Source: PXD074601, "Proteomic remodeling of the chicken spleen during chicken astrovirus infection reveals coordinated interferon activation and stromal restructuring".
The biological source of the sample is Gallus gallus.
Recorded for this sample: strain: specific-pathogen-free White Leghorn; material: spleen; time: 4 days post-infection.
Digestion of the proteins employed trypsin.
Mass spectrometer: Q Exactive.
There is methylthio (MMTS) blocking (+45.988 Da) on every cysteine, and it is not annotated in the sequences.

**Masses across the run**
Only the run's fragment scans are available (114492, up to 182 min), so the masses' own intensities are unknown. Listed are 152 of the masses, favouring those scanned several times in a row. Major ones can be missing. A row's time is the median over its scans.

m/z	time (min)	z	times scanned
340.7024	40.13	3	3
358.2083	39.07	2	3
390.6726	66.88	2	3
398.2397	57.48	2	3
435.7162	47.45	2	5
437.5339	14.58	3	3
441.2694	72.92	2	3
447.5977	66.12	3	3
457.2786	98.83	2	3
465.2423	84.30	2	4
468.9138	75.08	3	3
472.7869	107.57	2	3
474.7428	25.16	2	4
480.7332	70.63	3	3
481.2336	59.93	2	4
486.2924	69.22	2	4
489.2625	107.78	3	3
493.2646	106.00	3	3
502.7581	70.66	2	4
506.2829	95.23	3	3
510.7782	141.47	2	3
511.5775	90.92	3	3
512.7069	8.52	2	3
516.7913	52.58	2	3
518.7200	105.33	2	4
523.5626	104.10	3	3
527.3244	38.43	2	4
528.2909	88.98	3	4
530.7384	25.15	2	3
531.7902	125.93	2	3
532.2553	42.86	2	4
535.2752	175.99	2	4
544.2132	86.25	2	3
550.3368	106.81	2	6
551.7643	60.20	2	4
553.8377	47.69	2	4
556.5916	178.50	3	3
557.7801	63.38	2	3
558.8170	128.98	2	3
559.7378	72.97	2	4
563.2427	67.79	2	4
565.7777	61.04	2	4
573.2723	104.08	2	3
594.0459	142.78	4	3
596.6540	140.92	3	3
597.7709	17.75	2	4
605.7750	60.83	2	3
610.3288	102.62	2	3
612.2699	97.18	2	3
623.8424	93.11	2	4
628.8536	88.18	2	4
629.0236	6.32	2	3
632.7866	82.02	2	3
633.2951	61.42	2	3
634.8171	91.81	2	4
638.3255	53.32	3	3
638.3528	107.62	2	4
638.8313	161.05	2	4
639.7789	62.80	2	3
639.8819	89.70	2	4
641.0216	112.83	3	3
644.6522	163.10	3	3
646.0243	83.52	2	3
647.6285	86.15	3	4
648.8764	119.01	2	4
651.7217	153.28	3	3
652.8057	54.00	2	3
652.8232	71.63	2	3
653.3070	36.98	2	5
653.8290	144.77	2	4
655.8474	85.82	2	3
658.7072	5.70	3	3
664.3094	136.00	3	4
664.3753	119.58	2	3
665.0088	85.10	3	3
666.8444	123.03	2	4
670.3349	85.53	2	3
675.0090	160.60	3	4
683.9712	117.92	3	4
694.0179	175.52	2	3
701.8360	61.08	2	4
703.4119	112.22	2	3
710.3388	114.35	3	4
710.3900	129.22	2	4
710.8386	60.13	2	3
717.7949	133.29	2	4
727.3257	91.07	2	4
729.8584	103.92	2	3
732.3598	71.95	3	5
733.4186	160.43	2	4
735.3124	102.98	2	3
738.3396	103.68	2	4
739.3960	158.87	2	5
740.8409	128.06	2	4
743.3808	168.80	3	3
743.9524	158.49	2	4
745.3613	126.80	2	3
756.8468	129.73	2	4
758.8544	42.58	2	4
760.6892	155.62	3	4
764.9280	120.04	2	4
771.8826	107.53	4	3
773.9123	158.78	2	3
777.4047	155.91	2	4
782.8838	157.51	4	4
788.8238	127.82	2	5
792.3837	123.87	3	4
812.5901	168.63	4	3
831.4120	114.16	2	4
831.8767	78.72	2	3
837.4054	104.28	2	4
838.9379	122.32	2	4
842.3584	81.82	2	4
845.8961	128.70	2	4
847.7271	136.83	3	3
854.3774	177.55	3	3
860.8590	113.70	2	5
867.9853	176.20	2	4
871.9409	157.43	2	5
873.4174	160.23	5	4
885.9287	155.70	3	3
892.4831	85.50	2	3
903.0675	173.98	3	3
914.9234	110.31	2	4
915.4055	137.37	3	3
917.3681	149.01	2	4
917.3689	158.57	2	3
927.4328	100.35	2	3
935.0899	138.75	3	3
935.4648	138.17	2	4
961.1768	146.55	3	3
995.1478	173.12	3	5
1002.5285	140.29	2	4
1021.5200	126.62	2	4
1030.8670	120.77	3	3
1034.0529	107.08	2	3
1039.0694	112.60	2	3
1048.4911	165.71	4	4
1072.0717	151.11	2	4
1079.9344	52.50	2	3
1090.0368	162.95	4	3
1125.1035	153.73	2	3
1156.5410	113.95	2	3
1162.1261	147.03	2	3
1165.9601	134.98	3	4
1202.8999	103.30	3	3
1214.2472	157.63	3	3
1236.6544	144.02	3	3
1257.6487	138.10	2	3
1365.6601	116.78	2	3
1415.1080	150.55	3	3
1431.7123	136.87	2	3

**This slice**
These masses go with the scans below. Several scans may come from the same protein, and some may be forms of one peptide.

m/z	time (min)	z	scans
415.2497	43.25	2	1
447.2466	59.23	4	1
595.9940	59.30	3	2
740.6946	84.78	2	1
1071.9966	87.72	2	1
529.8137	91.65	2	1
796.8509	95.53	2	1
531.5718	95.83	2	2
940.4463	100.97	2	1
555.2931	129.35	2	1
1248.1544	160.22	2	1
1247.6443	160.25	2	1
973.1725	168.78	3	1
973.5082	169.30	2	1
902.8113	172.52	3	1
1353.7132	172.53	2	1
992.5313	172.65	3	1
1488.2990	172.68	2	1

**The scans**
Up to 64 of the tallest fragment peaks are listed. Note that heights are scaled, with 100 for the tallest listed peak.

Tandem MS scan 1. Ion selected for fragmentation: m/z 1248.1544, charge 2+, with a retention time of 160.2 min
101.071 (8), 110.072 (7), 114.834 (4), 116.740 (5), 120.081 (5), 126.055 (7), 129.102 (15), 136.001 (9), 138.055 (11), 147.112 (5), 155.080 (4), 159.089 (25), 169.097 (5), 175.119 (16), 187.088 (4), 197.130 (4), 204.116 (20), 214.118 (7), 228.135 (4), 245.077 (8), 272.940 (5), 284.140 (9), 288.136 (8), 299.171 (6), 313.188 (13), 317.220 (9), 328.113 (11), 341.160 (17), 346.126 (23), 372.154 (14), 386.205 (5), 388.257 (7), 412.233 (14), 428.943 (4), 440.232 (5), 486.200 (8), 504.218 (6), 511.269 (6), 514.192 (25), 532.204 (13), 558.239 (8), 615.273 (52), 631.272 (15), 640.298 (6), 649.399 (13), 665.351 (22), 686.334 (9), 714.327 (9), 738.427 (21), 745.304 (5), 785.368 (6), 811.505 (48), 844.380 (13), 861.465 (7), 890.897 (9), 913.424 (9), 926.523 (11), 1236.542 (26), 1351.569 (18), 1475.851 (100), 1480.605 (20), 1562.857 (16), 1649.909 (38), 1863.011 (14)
Assignments:
1475.851  y_14
811.505  y_8
1649.909  y_16
514.192  b_4-H2O
346.126  b_3
665.351  int PPLLED
738.427  y_14++
1562.857  y_15
631.272  b_5
129.102  y_1-H2O
1863.011  y_18
532.204  b_4
313.188  int VNV
844.380  b_7
926.523  y_9
328.113  b_3-H2O
317.220  y_3
288.136  int TW
245.077  b_2
214.118  int VN
388.257  y_4
299.171  int LNA
745.304  b_6
147.112  y_1
228.135  int LN
197.130  int PV
Hits:
* DETWVNVSSPPLLEDPVLNAIGK with an M+2 precursor, 99%
From: Aldo-keto reductase family 1 member D1 (AKR1D1, A0A8V0YLK1)

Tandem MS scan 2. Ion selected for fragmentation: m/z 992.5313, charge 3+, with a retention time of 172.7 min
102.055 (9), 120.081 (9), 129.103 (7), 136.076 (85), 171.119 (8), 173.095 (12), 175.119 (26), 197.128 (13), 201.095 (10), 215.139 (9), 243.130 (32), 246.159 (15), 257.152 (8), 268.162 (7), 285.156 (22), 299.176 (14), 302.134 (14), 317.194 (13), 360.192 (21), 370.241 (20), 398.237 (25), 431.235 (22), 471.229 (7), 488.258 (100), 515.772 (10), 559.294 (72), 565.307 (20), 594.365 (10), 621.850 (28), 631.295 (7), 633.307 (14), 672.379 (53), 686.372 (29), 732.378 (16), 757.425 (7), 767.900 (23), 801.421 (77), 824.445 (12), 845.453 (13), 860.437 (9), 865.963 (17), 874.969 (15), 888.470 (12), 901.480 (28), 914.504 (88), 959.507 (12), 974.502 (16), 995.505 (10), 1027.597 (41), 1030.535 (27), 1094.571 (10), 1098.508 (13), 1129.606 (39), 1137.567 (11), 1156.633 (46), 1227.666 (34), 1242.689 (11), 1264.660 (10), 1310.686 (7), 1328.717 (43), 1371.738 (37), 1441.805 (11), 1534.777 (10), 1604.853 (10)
Assignments:
488.258  y_5
914.504  y_9
136.076  imm Y
801.421  y_8
559.294  y_6
672.379  y_7
1156.633  y_11
1328.717  y_13
1027.597  y_10
1129.606  b_12
1371.738  b_14
1227.666  y_12
1030.535  b_11
175.119  y_1
398.237  b_5
431.235  y_4
285.156  int GVGA
360.192  int PVY
246.159  y_2
633.307  int PVYMAA
302.134  int TAE
197.128  int PV
317.194  y_3
888.470  b_9
959.507  b_10
1242.689  b_13
1441.805  y_14
1604.853  y_15
594.365  b_7
1534.777  b_15
102.055  imm E
215.139  int LT
757.425  b_8
471.229  y_5-NH3
Hits:
* IGVGAPVYMAAVLEYLTAEILELAGNAAR, 99%
From: Core histone macro-H2A.1 (MACROH2A1, O93327)

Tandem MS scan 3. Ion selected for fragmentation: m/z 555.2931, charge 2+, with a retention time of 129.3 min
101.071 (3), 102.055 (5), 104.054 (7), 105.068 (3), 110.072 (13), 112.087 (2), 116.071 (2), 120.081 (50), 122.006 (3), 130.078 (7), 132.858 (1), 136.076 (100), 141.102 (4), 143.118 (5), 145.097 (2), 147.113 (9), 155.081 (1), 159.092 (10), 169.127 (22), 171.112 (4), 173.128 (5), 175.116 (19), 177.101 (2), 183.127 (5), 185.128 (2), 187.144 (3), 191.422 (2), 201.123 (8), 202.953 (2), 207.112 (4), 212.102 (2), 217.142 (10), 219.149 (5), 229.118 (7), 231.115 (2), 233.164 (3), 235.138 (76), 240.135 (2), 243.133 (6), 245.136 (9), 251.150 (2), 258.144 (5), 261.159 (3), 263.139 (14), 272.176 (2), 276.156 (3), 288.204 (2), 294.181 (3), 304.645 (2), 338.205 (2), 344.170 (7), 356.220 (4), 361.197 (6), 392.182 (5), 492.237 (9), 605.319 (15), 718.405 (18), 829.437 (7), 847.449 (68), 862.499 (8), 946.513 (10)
Assignments:
136.076  imm Y
847.449  y_6
175.116  y_1
718.405  y_5
605.319  y_4
263.139  b_2
159.092  imm W
946.513  y_7
492.237  y_3
201.123  int VE-CO
829.437  y_6-H2O
344.170  y_2-NH3
229.118  int VE
104.054  imm M
361.197  y_2
243.133  int EL
102.055  imm E
392.182  b_3
356.220  int ELL
338.205  int ELL-H2O
112.087  imm R-NH3
Hits:
* YVELLMWR, 99%
From: Aldo-keto reductase family 1 member D1 (AKR1D1, A0A8V0YLK1)

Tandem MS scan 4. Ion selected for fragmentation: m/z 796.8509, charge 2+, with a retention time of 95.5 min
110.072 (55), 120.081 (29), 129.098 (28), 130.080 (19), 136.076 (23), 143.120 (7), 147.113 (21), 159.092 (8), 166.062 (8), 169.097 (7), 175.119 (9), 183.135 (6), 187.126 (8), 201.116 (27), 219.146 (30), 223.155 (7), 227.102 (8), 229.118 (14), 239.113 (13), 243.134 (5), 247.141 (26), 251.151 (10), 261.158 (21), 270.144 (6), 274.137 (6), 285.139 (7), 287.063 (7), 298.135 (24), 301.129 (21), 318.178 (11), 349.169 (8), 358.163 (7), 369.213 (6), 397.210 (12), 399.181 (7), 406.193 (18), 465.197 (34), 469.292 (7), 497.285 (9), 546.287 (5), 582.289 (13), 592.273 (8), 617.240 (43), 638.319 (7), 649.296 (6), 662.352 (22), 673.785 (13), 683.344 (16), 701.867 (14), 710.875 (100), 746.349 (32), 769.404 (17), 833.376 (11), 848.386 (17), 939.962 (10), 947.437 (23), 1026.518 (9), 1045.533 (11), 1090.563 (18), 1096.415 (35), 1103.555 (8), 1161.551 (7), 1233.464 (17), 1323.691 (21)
Assignments:
110.072  imm H
617.240  y_11++
1096.415  y_10
746.349  y_7
219.146  a_2
120.081  imm F
247.141  b_2
947.437  y_9
147.113  y_1
301.129  int GWG
406.193  y_4
1233.464  y_11
673.785  y_12++
833.376  y_8
497.285  b_4
349.169  y_3
592.273  y_5
159.092  imm W
469.292  a_4
649.296  y_6
Hits:
* FVIHCNSPGWGSDK, 99%
From: Core histone macro-H2A.1 (MACROH2A1, O93327)
Apparently also in the isolation window: GLPPSLTELHLDGNK (2+, m/z 795.93): y_3 318.178, y_5 546.287, y_6 683.344, y_9 1026.518, y_12 1323.691

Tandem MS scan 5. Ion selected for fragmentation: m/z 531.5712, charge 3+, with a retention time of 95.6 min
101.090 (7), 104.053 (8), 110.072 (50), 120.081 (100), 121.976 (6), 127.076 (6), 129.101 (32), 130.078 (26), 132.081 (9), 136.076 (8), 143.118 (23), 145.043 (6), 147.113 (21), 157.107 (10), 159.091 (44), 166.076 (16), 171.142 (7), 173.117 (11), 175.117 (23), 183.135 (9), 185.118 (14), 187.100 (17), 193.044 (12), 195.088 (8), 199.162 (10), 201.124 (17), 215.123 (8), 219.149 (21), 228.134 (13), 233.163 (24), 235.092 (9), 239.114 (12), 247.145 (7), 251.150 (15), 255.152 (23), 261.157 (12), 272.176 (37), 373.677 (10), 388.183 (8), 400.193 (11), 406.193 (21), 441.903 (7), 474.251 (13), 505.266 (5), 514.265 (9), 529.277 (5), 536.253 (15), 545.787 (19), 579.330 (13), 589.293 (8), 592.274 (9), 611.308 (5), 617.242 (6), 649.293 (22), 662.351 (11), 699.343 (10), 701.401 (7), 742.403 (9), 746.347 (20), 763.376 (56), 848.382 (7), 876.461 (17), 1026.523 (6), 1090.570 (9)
Same neutral mass as scan 4, in a different charge state and at about the same time. Shared peaks include scan 4's b_2, y_1, y_4, y_5, y_6, y_7 and y_11++.
Assignments:
120.081  imm F
110.072  imm H
159.091  imm W
129.101  y_1-H2O
649.293  y_6
406.193  y_4
219.149  a_2
147.113  y_1
746.347  y_7
373.677  y_7++
592.274  y_5
388.183  y_4-H2O
195.088  y_4-NH3++
247.145  b_2
617.242  y_11++
Hits:
* FVIHCNSPGWGSDK, 99%
From: Core histone macro-H2A.1 (MACROH2A1, O93327)

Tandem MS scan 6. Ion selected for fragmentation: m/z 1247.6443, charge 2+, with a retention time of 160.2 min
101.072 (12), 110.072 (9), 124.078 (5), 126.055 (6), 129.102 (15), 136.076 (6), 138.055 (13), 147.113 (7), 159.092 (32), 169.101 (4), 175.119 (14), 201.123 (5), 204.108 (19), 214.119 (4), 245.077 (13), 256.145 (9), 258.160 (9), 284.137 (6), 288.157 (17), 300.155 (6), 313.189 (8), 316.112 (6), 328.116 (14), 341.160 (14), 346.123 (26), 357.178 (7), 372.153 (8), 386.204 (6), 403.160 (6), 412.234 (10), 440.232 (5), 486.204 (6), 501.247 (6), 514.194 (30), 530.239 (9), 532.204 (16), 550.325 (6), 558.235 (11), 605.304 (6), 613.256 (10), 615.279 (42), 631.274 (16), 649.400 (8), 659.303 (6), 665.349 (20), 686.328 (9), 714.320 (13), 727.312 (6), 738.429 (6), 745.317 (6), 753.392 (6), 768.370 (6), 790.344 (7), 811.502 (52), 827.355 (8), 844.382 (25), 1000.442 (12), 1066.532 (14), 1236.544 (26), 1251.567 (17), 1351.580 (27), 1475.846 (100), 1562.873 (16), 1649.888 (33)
Assignments:
1475.846  y_14
811.502  y_8
159.092  imm W
514.194  b_4-H2O
346.123  b_3
844.382  b_7
665.349  int PPLLED
631.274  b_5
532.204  b_4
1562.873  y_15
129.102  y_1-H2O
328.116  b_3-H2O
245.077  b_2
1000.442  b_9-H2O
613.256  b_5-H2O
313.189  int VNV
827.355  b_7-NH3
147.113  y_1
745.317  b_6
727.312  b_6-H2O
550.325  int PPLLE
738.429  y_14++
501.247  int TWVN
214.119  int VN
Hits:
* DETWVNVSSPPLLEDPVLNAIGK with an M+1 precursor, 90%
From: Aldo-keto reductase family 1 member D1 (AKR1D1, A0A8V0YLK1)

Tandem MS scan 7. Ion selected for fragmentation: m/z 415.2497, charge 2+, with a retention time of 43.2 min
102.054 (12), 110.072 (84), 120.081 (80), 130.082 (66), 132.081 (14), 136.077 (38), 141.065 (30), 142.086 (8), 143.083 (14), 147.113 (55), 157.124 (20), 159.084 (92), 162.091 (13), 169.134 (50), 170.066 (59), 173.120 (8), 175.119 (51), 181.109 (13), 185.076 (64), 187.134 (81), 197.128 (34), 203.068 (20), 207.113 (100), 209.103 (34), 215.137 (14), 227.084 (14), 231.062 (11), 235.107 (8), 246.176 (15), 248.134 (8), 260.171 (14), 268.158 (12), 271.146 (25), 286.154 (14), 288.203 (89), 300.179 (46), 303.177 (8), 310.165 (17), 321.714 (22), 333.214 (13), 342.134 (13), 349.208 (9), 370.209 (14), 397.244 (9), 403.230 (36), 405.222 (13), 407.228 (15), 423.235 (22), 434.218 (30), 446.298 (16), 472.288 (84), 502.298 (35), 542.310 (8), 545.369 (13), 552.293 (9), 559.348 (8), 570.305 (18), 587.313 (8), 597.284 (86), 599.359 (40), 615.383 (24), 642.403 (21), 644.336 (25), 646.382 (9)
Assignments:
110.072  imm H
120.081  imm F
147.113  y_1
209.103  b_2
423.235  b_4
570.305  b_5
405.222  b_4-H2O
181.109  a_2
552.293  b_5-H2O
542.310  a_5
Hits:
* HATIFLK, 60%
From: Cystathionine gamma-lyase (CTH, E1BYF1), if the peptide is right

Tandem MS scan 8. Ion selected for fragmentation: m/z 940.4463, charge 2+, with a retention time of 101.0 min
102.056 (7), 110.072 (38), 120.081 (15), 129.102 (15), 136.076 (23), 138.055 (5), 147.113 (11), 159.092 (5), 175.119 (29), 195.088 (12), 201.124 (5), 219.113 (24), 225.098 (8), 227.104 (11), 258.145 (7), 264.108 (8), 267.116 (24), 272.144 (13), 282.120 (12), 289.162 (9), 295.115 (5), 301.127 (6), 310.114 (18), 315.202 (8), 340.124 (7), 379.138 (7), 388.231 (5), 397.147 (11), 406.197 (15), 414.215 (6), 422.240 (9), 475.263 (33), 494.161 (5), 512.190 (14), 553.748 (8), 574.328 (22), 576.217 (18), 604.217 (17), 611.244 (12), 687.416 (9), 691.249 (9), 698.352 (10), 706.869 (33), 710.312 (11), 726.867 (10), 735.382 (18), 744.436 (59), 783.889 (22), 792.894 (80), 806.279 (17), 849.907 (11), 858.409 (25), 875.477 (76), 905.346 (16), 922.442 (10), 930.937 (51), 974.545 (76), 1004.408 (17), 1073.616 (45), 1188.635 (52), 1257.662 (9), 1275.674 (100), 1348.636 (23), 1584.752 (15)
Assignments:
1275.674  y_12
792.894  y_15++
974.545  y_9
875.477  y_8
744.436  y_7
1188.635  y_11
930.937  p-H2O++
1073.616  y_10
110.072  imm H
475.263  y_4
706.869  y_13++
175.119  y_1
858.409  y_16++
267.116  a_2
136.076  imm Y
783.889  y_15-H2O++
574.328  y_5
735.382  y_14++
310.114  int N[+0.9840]GH
604.217  b_5
806.279  b_7
1004.408  b_9
905.346  b_8
195.088  int GH
282.120  int GHS
397.147  int N[+0.9840]GHS
849.907  y_16-NH3++
726.867  y_14-NH3++
698.352  y_13-NH3++
1257.662  y_12-H2O
691.249  b_6
687.416  y_6
289.162  y_2
264.108  int GHS-H2O
225.098  int HS
340.124  int HSD
295.115  b_2
388.231  y_3
Hits:
* YMN[+0.9840]GHSDVVMGLVSVNR with an M+1 precursor, 90%
From: Cystathionine gamma-lyase (CTH, E1BYF1)

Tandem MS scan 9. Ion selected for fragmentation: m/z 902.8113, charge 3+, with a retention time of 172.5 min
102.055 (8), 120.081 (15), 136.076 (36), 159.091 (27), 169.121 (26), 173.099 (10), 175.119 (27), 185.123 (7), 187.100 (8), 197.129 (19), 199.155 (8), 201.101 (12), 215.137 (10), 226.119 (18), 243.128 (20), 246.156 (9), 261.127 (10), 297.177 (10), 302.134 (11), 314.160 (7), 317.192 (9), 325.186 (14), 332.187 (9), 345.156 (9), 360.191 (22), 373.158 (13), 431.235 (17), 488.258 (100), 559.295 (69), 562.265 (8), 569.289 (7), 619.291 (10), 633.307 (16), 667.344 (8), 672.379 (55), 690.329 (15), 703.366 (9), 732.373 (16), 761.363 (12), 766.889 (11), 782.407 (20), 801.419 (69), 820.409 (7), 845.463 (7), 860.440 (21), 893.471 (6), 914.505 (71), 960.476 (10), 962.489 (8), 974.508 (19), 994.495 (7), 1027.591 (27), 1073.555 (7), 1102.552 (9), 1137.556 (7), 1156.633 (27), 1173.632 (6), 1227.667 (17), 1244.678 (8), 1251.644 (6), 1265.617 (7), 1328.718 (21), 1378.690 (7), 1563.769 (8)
Against scan 2, this peptide measures about 269.16 Da lighter. Recurring here: scan 2's y_6, y_7, y_8, y_9, y_10, y_11, y_12 and y_13. Shifted by that mass: scan 2's b_8 to 488.258 (b_5 here), b_11 to 761.363 (b_8 here), b_12 to 860.440 (b_9 here), b_15 to 1265.617 (b_12 here).
Assignments:
488.258  b_5
914.505  y_9
559.295  y_6
801.419  y_8
672.379  y_7
136.076  imm Y
1156.633  y_11
175.119  y_1
1027.591  y_10
360.191  int PVY
1328.718  y_13
860.440  b_9
197.129  int PV
226.119  b_3
431.235  y_4
1227.667  y_12
633.307  int PVYMAA
690.329  b_7
325.186  b_4
761.363  b_8
302.134  int TAE
215.137  int LT
619.291  b_6
246.156  y_2
317.192  y_3
1102.552  b_11
562.265  int PVYMA
102.055  imm E
1378.690  b_13
1265.617  b_12
Hits:
* GAPVYMAAVLEYLTAEILELAGNAAR, 99%
From: Core histone macro-H2A.1 (MACROH2A1, O93327) (or a close relative)

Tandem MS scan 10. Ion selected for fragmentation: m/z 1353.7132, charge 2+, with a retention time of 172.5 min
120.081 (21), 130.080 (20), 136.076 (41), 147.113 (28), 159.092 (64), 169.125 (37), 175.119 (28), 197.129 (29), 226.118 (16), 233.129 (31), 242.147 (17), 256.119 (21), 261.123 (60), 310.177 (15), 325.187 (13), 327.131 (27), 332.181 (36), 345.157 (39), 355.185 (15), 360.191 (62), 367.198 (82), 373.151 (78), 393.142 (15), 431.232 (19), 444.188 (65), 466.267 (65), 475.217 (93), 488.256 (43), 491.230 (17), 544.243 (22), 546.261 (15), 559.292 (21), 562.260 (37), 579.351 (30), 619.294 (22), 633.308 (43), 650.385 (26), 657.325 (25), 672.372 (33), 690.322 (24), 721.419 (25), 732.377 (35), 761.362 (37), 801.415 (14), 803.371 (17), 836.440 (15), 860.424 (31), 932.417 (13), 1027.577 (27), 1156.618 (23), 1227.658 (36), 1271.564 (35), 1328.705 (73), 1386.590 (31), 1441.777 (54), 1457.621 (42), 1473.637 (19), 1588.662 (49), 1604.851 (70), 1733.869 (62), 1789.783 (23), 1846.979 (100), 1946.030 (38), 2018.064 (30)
Same neutral mass as scan 9, at another charge and at about the same time. The peaks in common include scan 9's y_4, y_6, y_7, y_8, y_10, y_11, y_12 and y_13.
Assignments:
1846.979  y_17
1328.705  y_13
1604.851  y_15
360.191  int PVY
1733.869  y_16
1441.777  y_14
488.256  b_5
136.076  imm Y
1946.030  y_18
761.362  b_8
1227.658  y_12
672.372  y_7
860.424  b_9
175.119  y_1
1027.577  y_10
690.322  b_7
1156.618  y_11
619.294  b_6
559.292  y_6
431.232  y_4
491.230  int PVYM
242.147  int AAV
226.118  b_3
801.415  y_8
325.187  b_4
Hits:
* GAPVYMAAVLEYLTAEILELAGNAAR, 99%
From: Core histone macro-H2A.1 (MACROH2A1, O93327) (or a close relative)

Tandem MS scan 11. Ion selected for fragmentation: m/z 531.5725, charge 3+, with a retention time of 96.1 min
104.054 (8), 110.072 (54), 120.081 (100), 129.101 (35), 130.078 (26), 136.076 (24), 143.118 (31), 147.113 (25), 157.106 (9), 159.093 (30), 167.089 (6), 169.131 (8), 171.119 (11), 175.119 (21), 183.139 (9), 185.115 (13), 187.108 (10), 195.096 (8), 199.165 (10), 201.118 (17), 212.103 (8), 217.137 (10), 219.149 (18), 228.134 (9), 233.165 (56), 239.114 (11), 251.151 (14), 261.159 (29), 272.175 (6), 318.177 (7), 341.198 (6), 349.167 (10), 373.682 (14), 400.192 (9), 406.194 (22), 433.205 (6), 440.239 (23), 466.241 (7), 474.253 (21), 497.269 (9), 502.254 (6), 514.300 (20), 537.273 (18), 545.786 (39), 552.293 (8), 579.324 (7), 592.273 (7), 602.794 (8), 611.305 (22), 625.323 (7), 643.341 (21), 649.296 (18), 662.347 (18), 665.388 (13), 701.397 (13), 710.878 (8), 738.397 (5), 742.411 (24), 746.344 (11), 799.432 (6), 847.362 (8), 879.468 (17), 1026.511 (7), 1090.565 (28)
The same precursor as scan 5. Shared peaks include that scan's y_1, y_4, y_5, y_6, y_7 and y_7++.
Assignments:
120.081  imm F
110.072  imm H
129.101  y_1-H2O
159.093  imm W
147.113  y_1
406.194  y_4
219.149  a_2
649.296  y_6
373.682  y_7++
746.344  y_7
847.362  b_7
592.273  y_5
Hits:
* FVIHCNSPGWGSDK, 90%
From: Core histone macro-H2A.1 (MACROH2A1, O93327)

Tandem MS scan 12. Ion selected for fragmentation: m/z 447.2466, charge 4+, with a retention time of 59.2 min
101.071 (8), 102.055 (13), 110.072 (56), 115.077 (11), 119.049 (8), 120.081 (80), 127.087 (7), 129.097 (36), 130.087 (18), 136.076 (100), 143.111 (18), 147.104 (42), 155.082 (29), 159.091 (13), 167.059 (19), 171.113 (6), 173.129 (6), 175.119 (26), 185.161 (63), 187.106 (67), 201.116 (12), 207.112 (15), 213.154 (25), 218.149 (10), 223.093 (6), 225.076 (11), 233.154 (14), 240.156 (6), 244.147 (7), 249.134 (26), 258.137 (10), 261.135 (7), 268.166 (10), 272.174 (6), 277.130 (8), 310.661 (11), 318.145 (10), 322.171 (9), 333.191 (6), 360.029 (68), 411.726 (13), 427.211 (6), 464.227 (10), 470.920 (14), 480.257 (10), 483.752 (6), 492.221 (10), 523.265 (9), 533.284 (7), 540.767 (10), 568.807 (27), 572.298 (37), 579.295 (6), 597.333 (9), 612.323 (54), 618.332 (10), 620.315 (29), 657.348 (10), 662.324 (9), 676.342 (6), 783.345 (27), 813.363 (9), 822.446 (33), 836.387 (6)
Assignments:
136.076  imm Y
110.072  imm H
572.298  y_10++
822.446  y_7
130.087  y_1-NH3
470.920  y_13+++
411.726  y_7++
102.055  imm E
218.149  y_2
268.166  int PGL
318.145  int YPG
657.348  y_12++
480.257  y_8++
492.221  int PQHE
597.333  y_5
101.071  imm Q
676.342  int PQHELA
Hits:
* VIYPGLPSHPQHELAK, 90%
From: Cystathionine gamma-lyase (CTH, E1BYF1)

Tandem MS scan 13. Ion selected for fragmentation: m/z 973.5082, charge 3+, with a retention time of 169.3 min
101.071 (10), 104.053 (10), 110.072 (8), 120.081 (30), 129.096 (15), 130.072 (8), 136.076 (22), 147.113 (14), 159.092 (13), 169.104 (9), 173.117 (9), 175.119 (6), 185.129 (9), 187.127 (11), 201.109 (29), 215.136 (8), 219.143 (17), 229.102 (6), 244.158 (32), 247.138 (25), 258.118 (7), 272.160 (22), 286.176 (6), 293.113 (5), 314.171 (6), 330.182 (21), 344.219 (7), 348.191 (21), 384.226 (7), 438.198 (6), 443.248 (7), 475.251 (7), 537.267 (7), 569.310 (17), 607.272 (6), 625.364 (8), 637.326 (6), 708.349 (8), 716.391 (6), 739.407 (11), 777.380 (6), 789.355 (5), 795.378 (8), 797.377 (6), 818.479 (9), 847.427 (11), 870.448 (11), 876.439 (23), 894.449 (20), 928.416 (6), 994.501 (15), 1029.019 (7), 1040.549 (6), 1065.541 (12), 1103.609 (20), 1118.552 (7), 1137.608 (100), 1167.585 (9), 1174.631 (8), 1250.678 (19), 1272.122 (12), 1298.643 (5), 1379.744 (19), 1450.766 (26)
Assignments:
1137.608  y_11
120.081  imm F
1450.766  y_14
272.160  int SLA
136.076  imm Y
330.182  b_3-H2O
348.191  b_3
1250.678  y_12
1379.744  y_13
569.310  y_11++
147.113  y_1
739.407  y_7
870.448  y_8
104.053  imm M
110.072  imm H
1029.019  y_20++
286.176  int TLA
1040.549  y_10
314.171  int LAE
Hits:
* VFTLAESLGGYESLAELPAVMTHASVPK with an M+1 precursor, 90%
From: Cystathionine gamma-lyase (CTH, E1BYF1)

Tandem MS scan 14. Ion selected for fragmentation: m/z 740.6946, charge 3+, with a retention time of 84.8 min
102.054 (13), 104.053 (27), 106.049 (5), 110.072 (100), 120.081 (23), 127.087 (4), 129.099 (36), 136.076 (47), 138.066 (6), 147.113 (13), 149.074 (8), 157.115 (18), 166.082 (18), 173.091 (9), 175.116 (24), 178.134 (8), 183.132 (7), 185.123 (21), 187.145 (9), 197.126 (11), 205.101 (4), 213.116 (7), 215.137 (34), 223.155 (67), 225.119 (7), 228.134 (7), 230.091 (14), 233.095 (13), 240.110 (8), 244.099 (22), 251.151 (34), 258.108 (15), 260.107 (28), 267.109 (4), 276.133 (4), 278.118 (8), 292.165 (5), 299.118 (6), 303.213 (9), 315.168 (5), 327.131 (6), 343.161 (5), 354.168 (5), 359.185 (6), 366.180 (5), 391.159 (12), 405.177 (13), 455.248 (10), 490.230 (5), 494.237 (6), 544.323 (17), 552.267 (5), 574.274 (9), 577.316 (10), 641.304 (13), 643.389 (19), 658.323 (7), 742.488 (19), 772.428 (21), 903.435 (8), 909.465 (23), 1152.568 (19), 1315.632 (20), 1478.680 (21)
Assignments:
110.072  imm H
223.155  a_2
136.076  imm Y
251.151  b_2
175.116  y_1
120.081  imm F
1478.680  y_12
772.428  y_7
1315.632  y_11
1152.568  y_10
643.389  y_6
544.323  y_5
641.304  b_6
102.054  imm E
391.159  int DGAF
455.248  y_8++
903.435  b_8
658.323  y_11++
494.237  b_5
327.131  int YY
366.180  b_3
267.109  int EH
276.133  int GAF
Hits:
* HIDGAFVYYNEHEVGQAIR with an M+2 precursor, 99%
From: Aldo-keto reductase family 1 member D1 (AKR1D1, A0A8V0YLK1)

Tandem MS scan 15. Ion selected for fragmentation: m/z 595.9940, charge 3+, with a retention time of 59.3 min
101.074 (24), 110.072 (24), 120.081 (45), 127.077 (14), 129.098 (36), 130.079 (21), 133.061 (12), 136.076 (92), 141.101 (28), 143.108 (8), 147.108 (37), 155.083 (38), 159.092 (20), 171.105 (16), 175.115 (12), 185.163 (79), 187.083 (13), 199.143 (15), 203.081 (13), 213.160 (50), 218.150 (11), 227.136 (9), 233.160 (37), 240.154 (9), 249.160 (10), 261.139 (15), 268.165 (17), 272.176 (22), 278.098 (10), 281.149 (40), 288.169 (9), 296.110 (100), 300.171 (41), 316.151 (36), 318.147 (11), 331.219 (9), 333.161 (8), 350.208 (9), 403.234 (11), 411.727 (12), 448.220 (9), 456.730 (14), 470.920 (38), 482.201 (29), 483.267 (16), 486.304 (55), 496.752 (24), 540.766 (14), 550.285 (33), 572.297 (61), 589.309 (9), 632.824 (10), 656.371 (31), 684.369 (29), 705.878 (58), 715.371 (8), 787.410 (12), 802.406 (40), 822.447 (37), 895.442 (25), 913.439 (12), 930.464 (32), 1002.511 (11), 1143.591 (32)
The same neutral mass as scan 12, in a different charge state and at about the same time. Shared peaks include scan 12's y_2, y_7, y_7++, y_10++ and y_13+++.
Assignments:
136.076  imm Y
185.163  a_2
572.297  y_10++
705.878  y_13++
213.160  b_2
470.920  y_13+++
822.447  y_7
1143.591  y_10
110.072  imm H
268.165  int PGL
787.410  y_14++
411.727  y_7++
318.147  int YPG
218.150  y_2
589.309  int PGLPSH
Hits:
* VIYPGLPSHPQHELAK, 90%
From: Cystathionine gamma-lyase (CTH, E1BYF1)

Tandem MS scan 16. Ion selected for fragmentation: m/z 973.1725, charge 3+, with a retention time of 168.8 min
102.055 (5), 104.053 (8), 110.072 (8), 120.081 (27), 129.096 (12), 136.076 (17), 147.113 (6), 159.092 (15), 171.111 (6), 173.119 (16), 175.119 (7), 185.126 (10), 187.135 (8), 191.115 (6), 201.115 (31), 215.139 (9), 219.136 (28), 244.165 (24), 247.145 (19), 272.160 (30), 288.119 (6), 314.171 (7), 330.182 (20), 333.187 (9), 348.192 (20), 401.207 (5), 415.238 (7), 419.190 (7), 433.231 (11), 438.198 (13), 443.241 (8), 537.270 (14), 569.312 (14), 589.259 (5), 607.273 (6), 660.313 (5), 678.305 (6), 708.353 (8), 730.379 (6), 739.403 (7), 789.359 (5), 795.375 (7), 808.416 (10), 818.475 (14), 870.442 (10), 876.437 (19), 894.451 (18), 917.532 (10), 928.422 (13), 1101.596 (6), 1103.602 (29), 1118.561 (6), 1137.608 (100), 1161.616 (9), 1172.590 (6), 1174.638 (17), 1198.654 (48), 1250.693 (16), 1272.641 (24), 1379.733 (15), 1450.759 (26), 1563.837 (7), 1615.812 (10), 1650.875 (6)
Assignments:
1137.608  y_11
272.160  int SLA
120.081  imm F
1450.759  y_14
244.165  y_2
348.192  b_3
330.182  b_3-H2O
247.145  b_2
136.076  imm Y
1250.693  y_12
1379.733  y_13
569.312  y_11++
870.442  y_8
110.072  imm H
104.053  imm M
314.171  int LAE
739.403  y_7
1563.837  y_15
730.379  b_7-H2O
288.119  int AES
1650.875  y_16
147.113  y_1
102.055  imm E
Hits:
* VFTLAESLGGYESLAELPAVMTHASVPK, 90%
From: Cystathionine gamma-lyase (CTH, E1BYF1)

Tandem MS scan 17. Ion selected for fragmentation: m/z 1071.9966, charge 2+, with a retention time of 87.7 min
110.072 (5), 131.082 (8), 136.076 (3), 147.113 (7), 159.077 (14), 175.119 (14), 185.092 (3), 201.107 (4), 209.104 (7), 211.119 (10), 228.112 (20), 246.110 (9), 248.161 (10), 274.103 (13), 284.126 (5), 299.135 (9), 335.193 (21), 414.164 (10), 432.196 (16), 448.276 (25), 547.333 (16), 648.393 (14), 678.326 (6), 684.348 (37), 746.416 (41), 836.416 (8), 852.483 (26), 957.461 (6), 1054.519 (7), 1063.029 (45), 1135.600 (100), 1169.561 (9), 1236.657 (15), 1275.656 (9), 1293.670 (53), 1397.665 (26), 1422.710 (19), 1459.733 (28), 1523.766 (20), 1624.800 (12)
Assignments:
1135.600  y_11
1293.670  y_13
852.483  y_8
448.276  y_4
335.193  y_3
1523.766  y_15
1422.710  y_14
1236.657  y_12
648.393  y_6
159.077  b_2
274.103  int SAD
1624.800  y_16
414.164  b_5-H2O
248.161  y_2
299.135  b_4-H2O
1275.656  y_13-H2O
246.110  b_3
131.082  a_2
147.113  y_1
284.126  int PAD
Hits:
* SASADSTTEGTPADGFTVLSTK, 90%
From: Core histone macro-H2A.1 (MACROH2A1, O93327)

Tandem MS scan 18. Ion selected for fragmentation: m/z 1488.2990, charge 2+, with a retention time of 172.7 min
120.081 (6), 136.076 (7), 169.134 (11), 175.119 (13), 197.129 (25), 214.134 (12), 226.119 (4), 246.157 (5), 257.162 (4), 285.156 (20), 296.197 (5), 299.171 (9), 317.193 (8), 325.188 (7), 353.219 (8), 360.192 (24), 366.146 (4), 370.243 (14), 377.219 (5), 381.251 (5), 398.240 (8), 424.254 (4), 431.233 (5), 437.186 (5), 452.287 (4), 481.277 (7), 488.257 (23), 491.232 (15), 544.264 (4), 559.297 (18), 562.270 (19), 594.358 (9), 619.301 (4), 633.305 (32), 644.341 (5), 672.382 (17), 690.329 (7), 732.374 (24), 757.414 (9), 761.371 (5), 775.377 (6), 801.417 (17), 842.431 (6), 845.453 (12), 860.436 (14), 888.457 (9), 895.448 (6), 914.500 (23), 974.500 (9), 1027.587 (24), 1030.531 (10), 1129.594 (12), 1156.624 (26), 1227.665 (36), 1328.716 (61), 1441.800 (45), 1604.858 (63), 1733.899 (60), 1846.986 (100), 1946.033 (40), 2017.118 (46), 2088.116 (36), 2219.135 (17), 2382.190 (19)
The same neutral mass as scan 2, in a different charge state and at about the same time. The peaks in common include scan 2's y_8, y_9, y_10, y_11, y_12, y_13, y_14 and y_15.
Assignments:
1846.986  y_17
1604.858  y_15
1328.716  y_13
1733.899  y_16
2017.118  y_19
1441.800  y_14
1946.033  y_18
2088.116  y_20
1227.665  y_12
633.305  int PVYMAA
1156.624  y_11
197.129  int PV
1027.587  y_10
360.192  int PVY
488.257  y_5
914.500  y_9
285.156  int GVGA
562.270  int PVYMA
2382.190  y_22
559.297  y_6
672.382  y_7
2219.135  y_21
801.417  y_8
491.232  int PVYM
370.243  a_5
175.119  y_1
1129.594  b_12
169.134  int PV-CO
1030.531  b_11
888.457  b_9
757.414  b_8
594.358  b_7
398.240  b_5
317.193  y_3
136.076  imm Y
325.188  int VGAP
246.157  y_2
437.186  int YMAA
431.233  y_4
366.146  int YMA
226.119  int GAP
Hits:
* IGVGAPVYMAAVLEYLTAEILELAGNAAR, 99%
From: Core histone macro-H2A.1 (MACROH2A1, O93327)

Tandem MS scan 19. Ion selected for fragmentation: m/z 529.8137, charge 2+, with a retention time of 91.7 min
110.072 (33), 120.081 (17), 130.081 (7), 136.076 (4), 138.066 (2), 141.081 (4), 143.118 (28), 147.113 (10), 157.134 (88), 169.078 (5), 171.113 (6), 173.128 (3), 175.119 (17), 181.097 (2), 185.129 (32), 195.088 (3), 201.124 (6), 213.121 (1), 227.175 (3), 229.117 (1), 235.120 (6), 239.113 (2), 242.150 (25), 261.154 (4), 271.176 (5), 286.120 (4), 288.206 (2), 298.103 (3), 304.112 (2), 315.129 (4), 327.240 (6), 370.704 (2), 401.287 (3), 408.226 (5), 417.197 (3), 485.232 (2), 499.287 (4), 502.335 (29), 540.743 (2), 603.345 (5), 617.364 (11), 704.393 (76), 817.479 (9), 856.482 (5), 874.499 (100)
Assignments:
874.499  y_8
157.134  a_2
704.393  y_6
185.129  b_2
502.335  y_4
143.118  int LG-CO
242.150  b_3
175.119  y_1
617.364  y_5
817.479  y_7
201.124  int IS
171.113  int LG
271.176  y_2-NH3
856.482  y_8-H2O
227.175  int LI
401.287  y_3
173.128  int IS-CO
417.197  int ISDT
288.206  y_2
304.112  int SDT
Hits:
* ALGISDTLIR, 99%
From: Cystathionine gamma-lyase (CTH, E1BYF1)

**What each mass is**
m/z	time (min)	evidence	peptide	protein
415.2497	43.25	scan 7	HATIFLK (uncertain)	CTH, if the peptide is right
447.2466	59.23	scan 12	VIYPGLPSHPQHELAK	CTH
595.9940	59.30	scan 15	VIYPGLPSHPQHELAK	CTH
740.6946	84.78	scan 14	HIDGAFVYYNEHEVGQAIR with an M+2 precursor	AKR1D1
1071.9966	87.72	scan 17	SASADSTTEGTPADGFTVLSTK	MACROH2A1
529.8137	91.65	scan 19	ALGISDTLIR	CTH
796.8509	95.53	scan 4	FVIHCNSPGWGSDK	MACROH2A1
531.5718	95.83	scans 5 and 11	FVIHCNSPGWGSDK	MACROH2A1
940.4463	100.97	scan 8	YMN[+0.9840]GHSDVVMGLVSVNR with an M+1 precursor	CTH
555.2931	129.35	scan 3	YVELLMWR	AKR1D1
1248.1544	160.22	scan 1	DETWVNVSSPPLLEDPVLNAIGK with an M+2 precursor	AKR1D1
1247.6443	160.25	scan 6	DETWVNVSSPPLLEDPVLNAIGK with an M+1 precursor	AKR1D1
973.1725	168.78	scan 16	VFTLAESLGGYESLAELPAVMTHASVPK	CTH
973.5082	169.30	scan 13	VFTLAESLGGYESLAELPAVMTHASVPK with an M+1 precursor	CTH
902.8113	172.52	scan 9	GAPVYMAAVLEYLTAEILELAGNAAR	MACROH2A1 (or a close relative)
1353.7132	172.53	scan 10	GAPVYMAAVLEYLTAEILELAGNAAR	MACROH2A1 (or a close relative)
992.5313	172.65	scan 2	IGVGAPVYMAAVLEYLTAEILELAGNAAR	MACROH2A1
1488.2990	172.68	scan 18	IGVGAPVYMAAVLEYLTAEILELAGNAAR	MACROH2A1

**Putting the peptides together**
- Scans 1, 3, 6 and 14: 3 peptides of Aldo-keto reductase family 1 member D1 (AKR1D1, A0A8V0YLK1). These scans cover residues 102-120, 278-300 and 359-366 of its 377 residues.
- Scans 2, 4, 5, 9, 10, 11, 17 and 18: 4 peptides of Core histone macro-H2A.1 (MACROH2A1, O93327). These scans cover residues 41-69, 168-189 and 269-282 of its 369 residues. 1 of the peptides could also come from a close relative.
- Scans 8, 12, 13, 15, 16 and 19: 4 peptides of Cystathionine gamma-lyase (CTH, E1BYF1). These scans cover residues 207-223, 283-298, 328-355 and 360-369 of its 399 residues. Scan 7 may belong here too.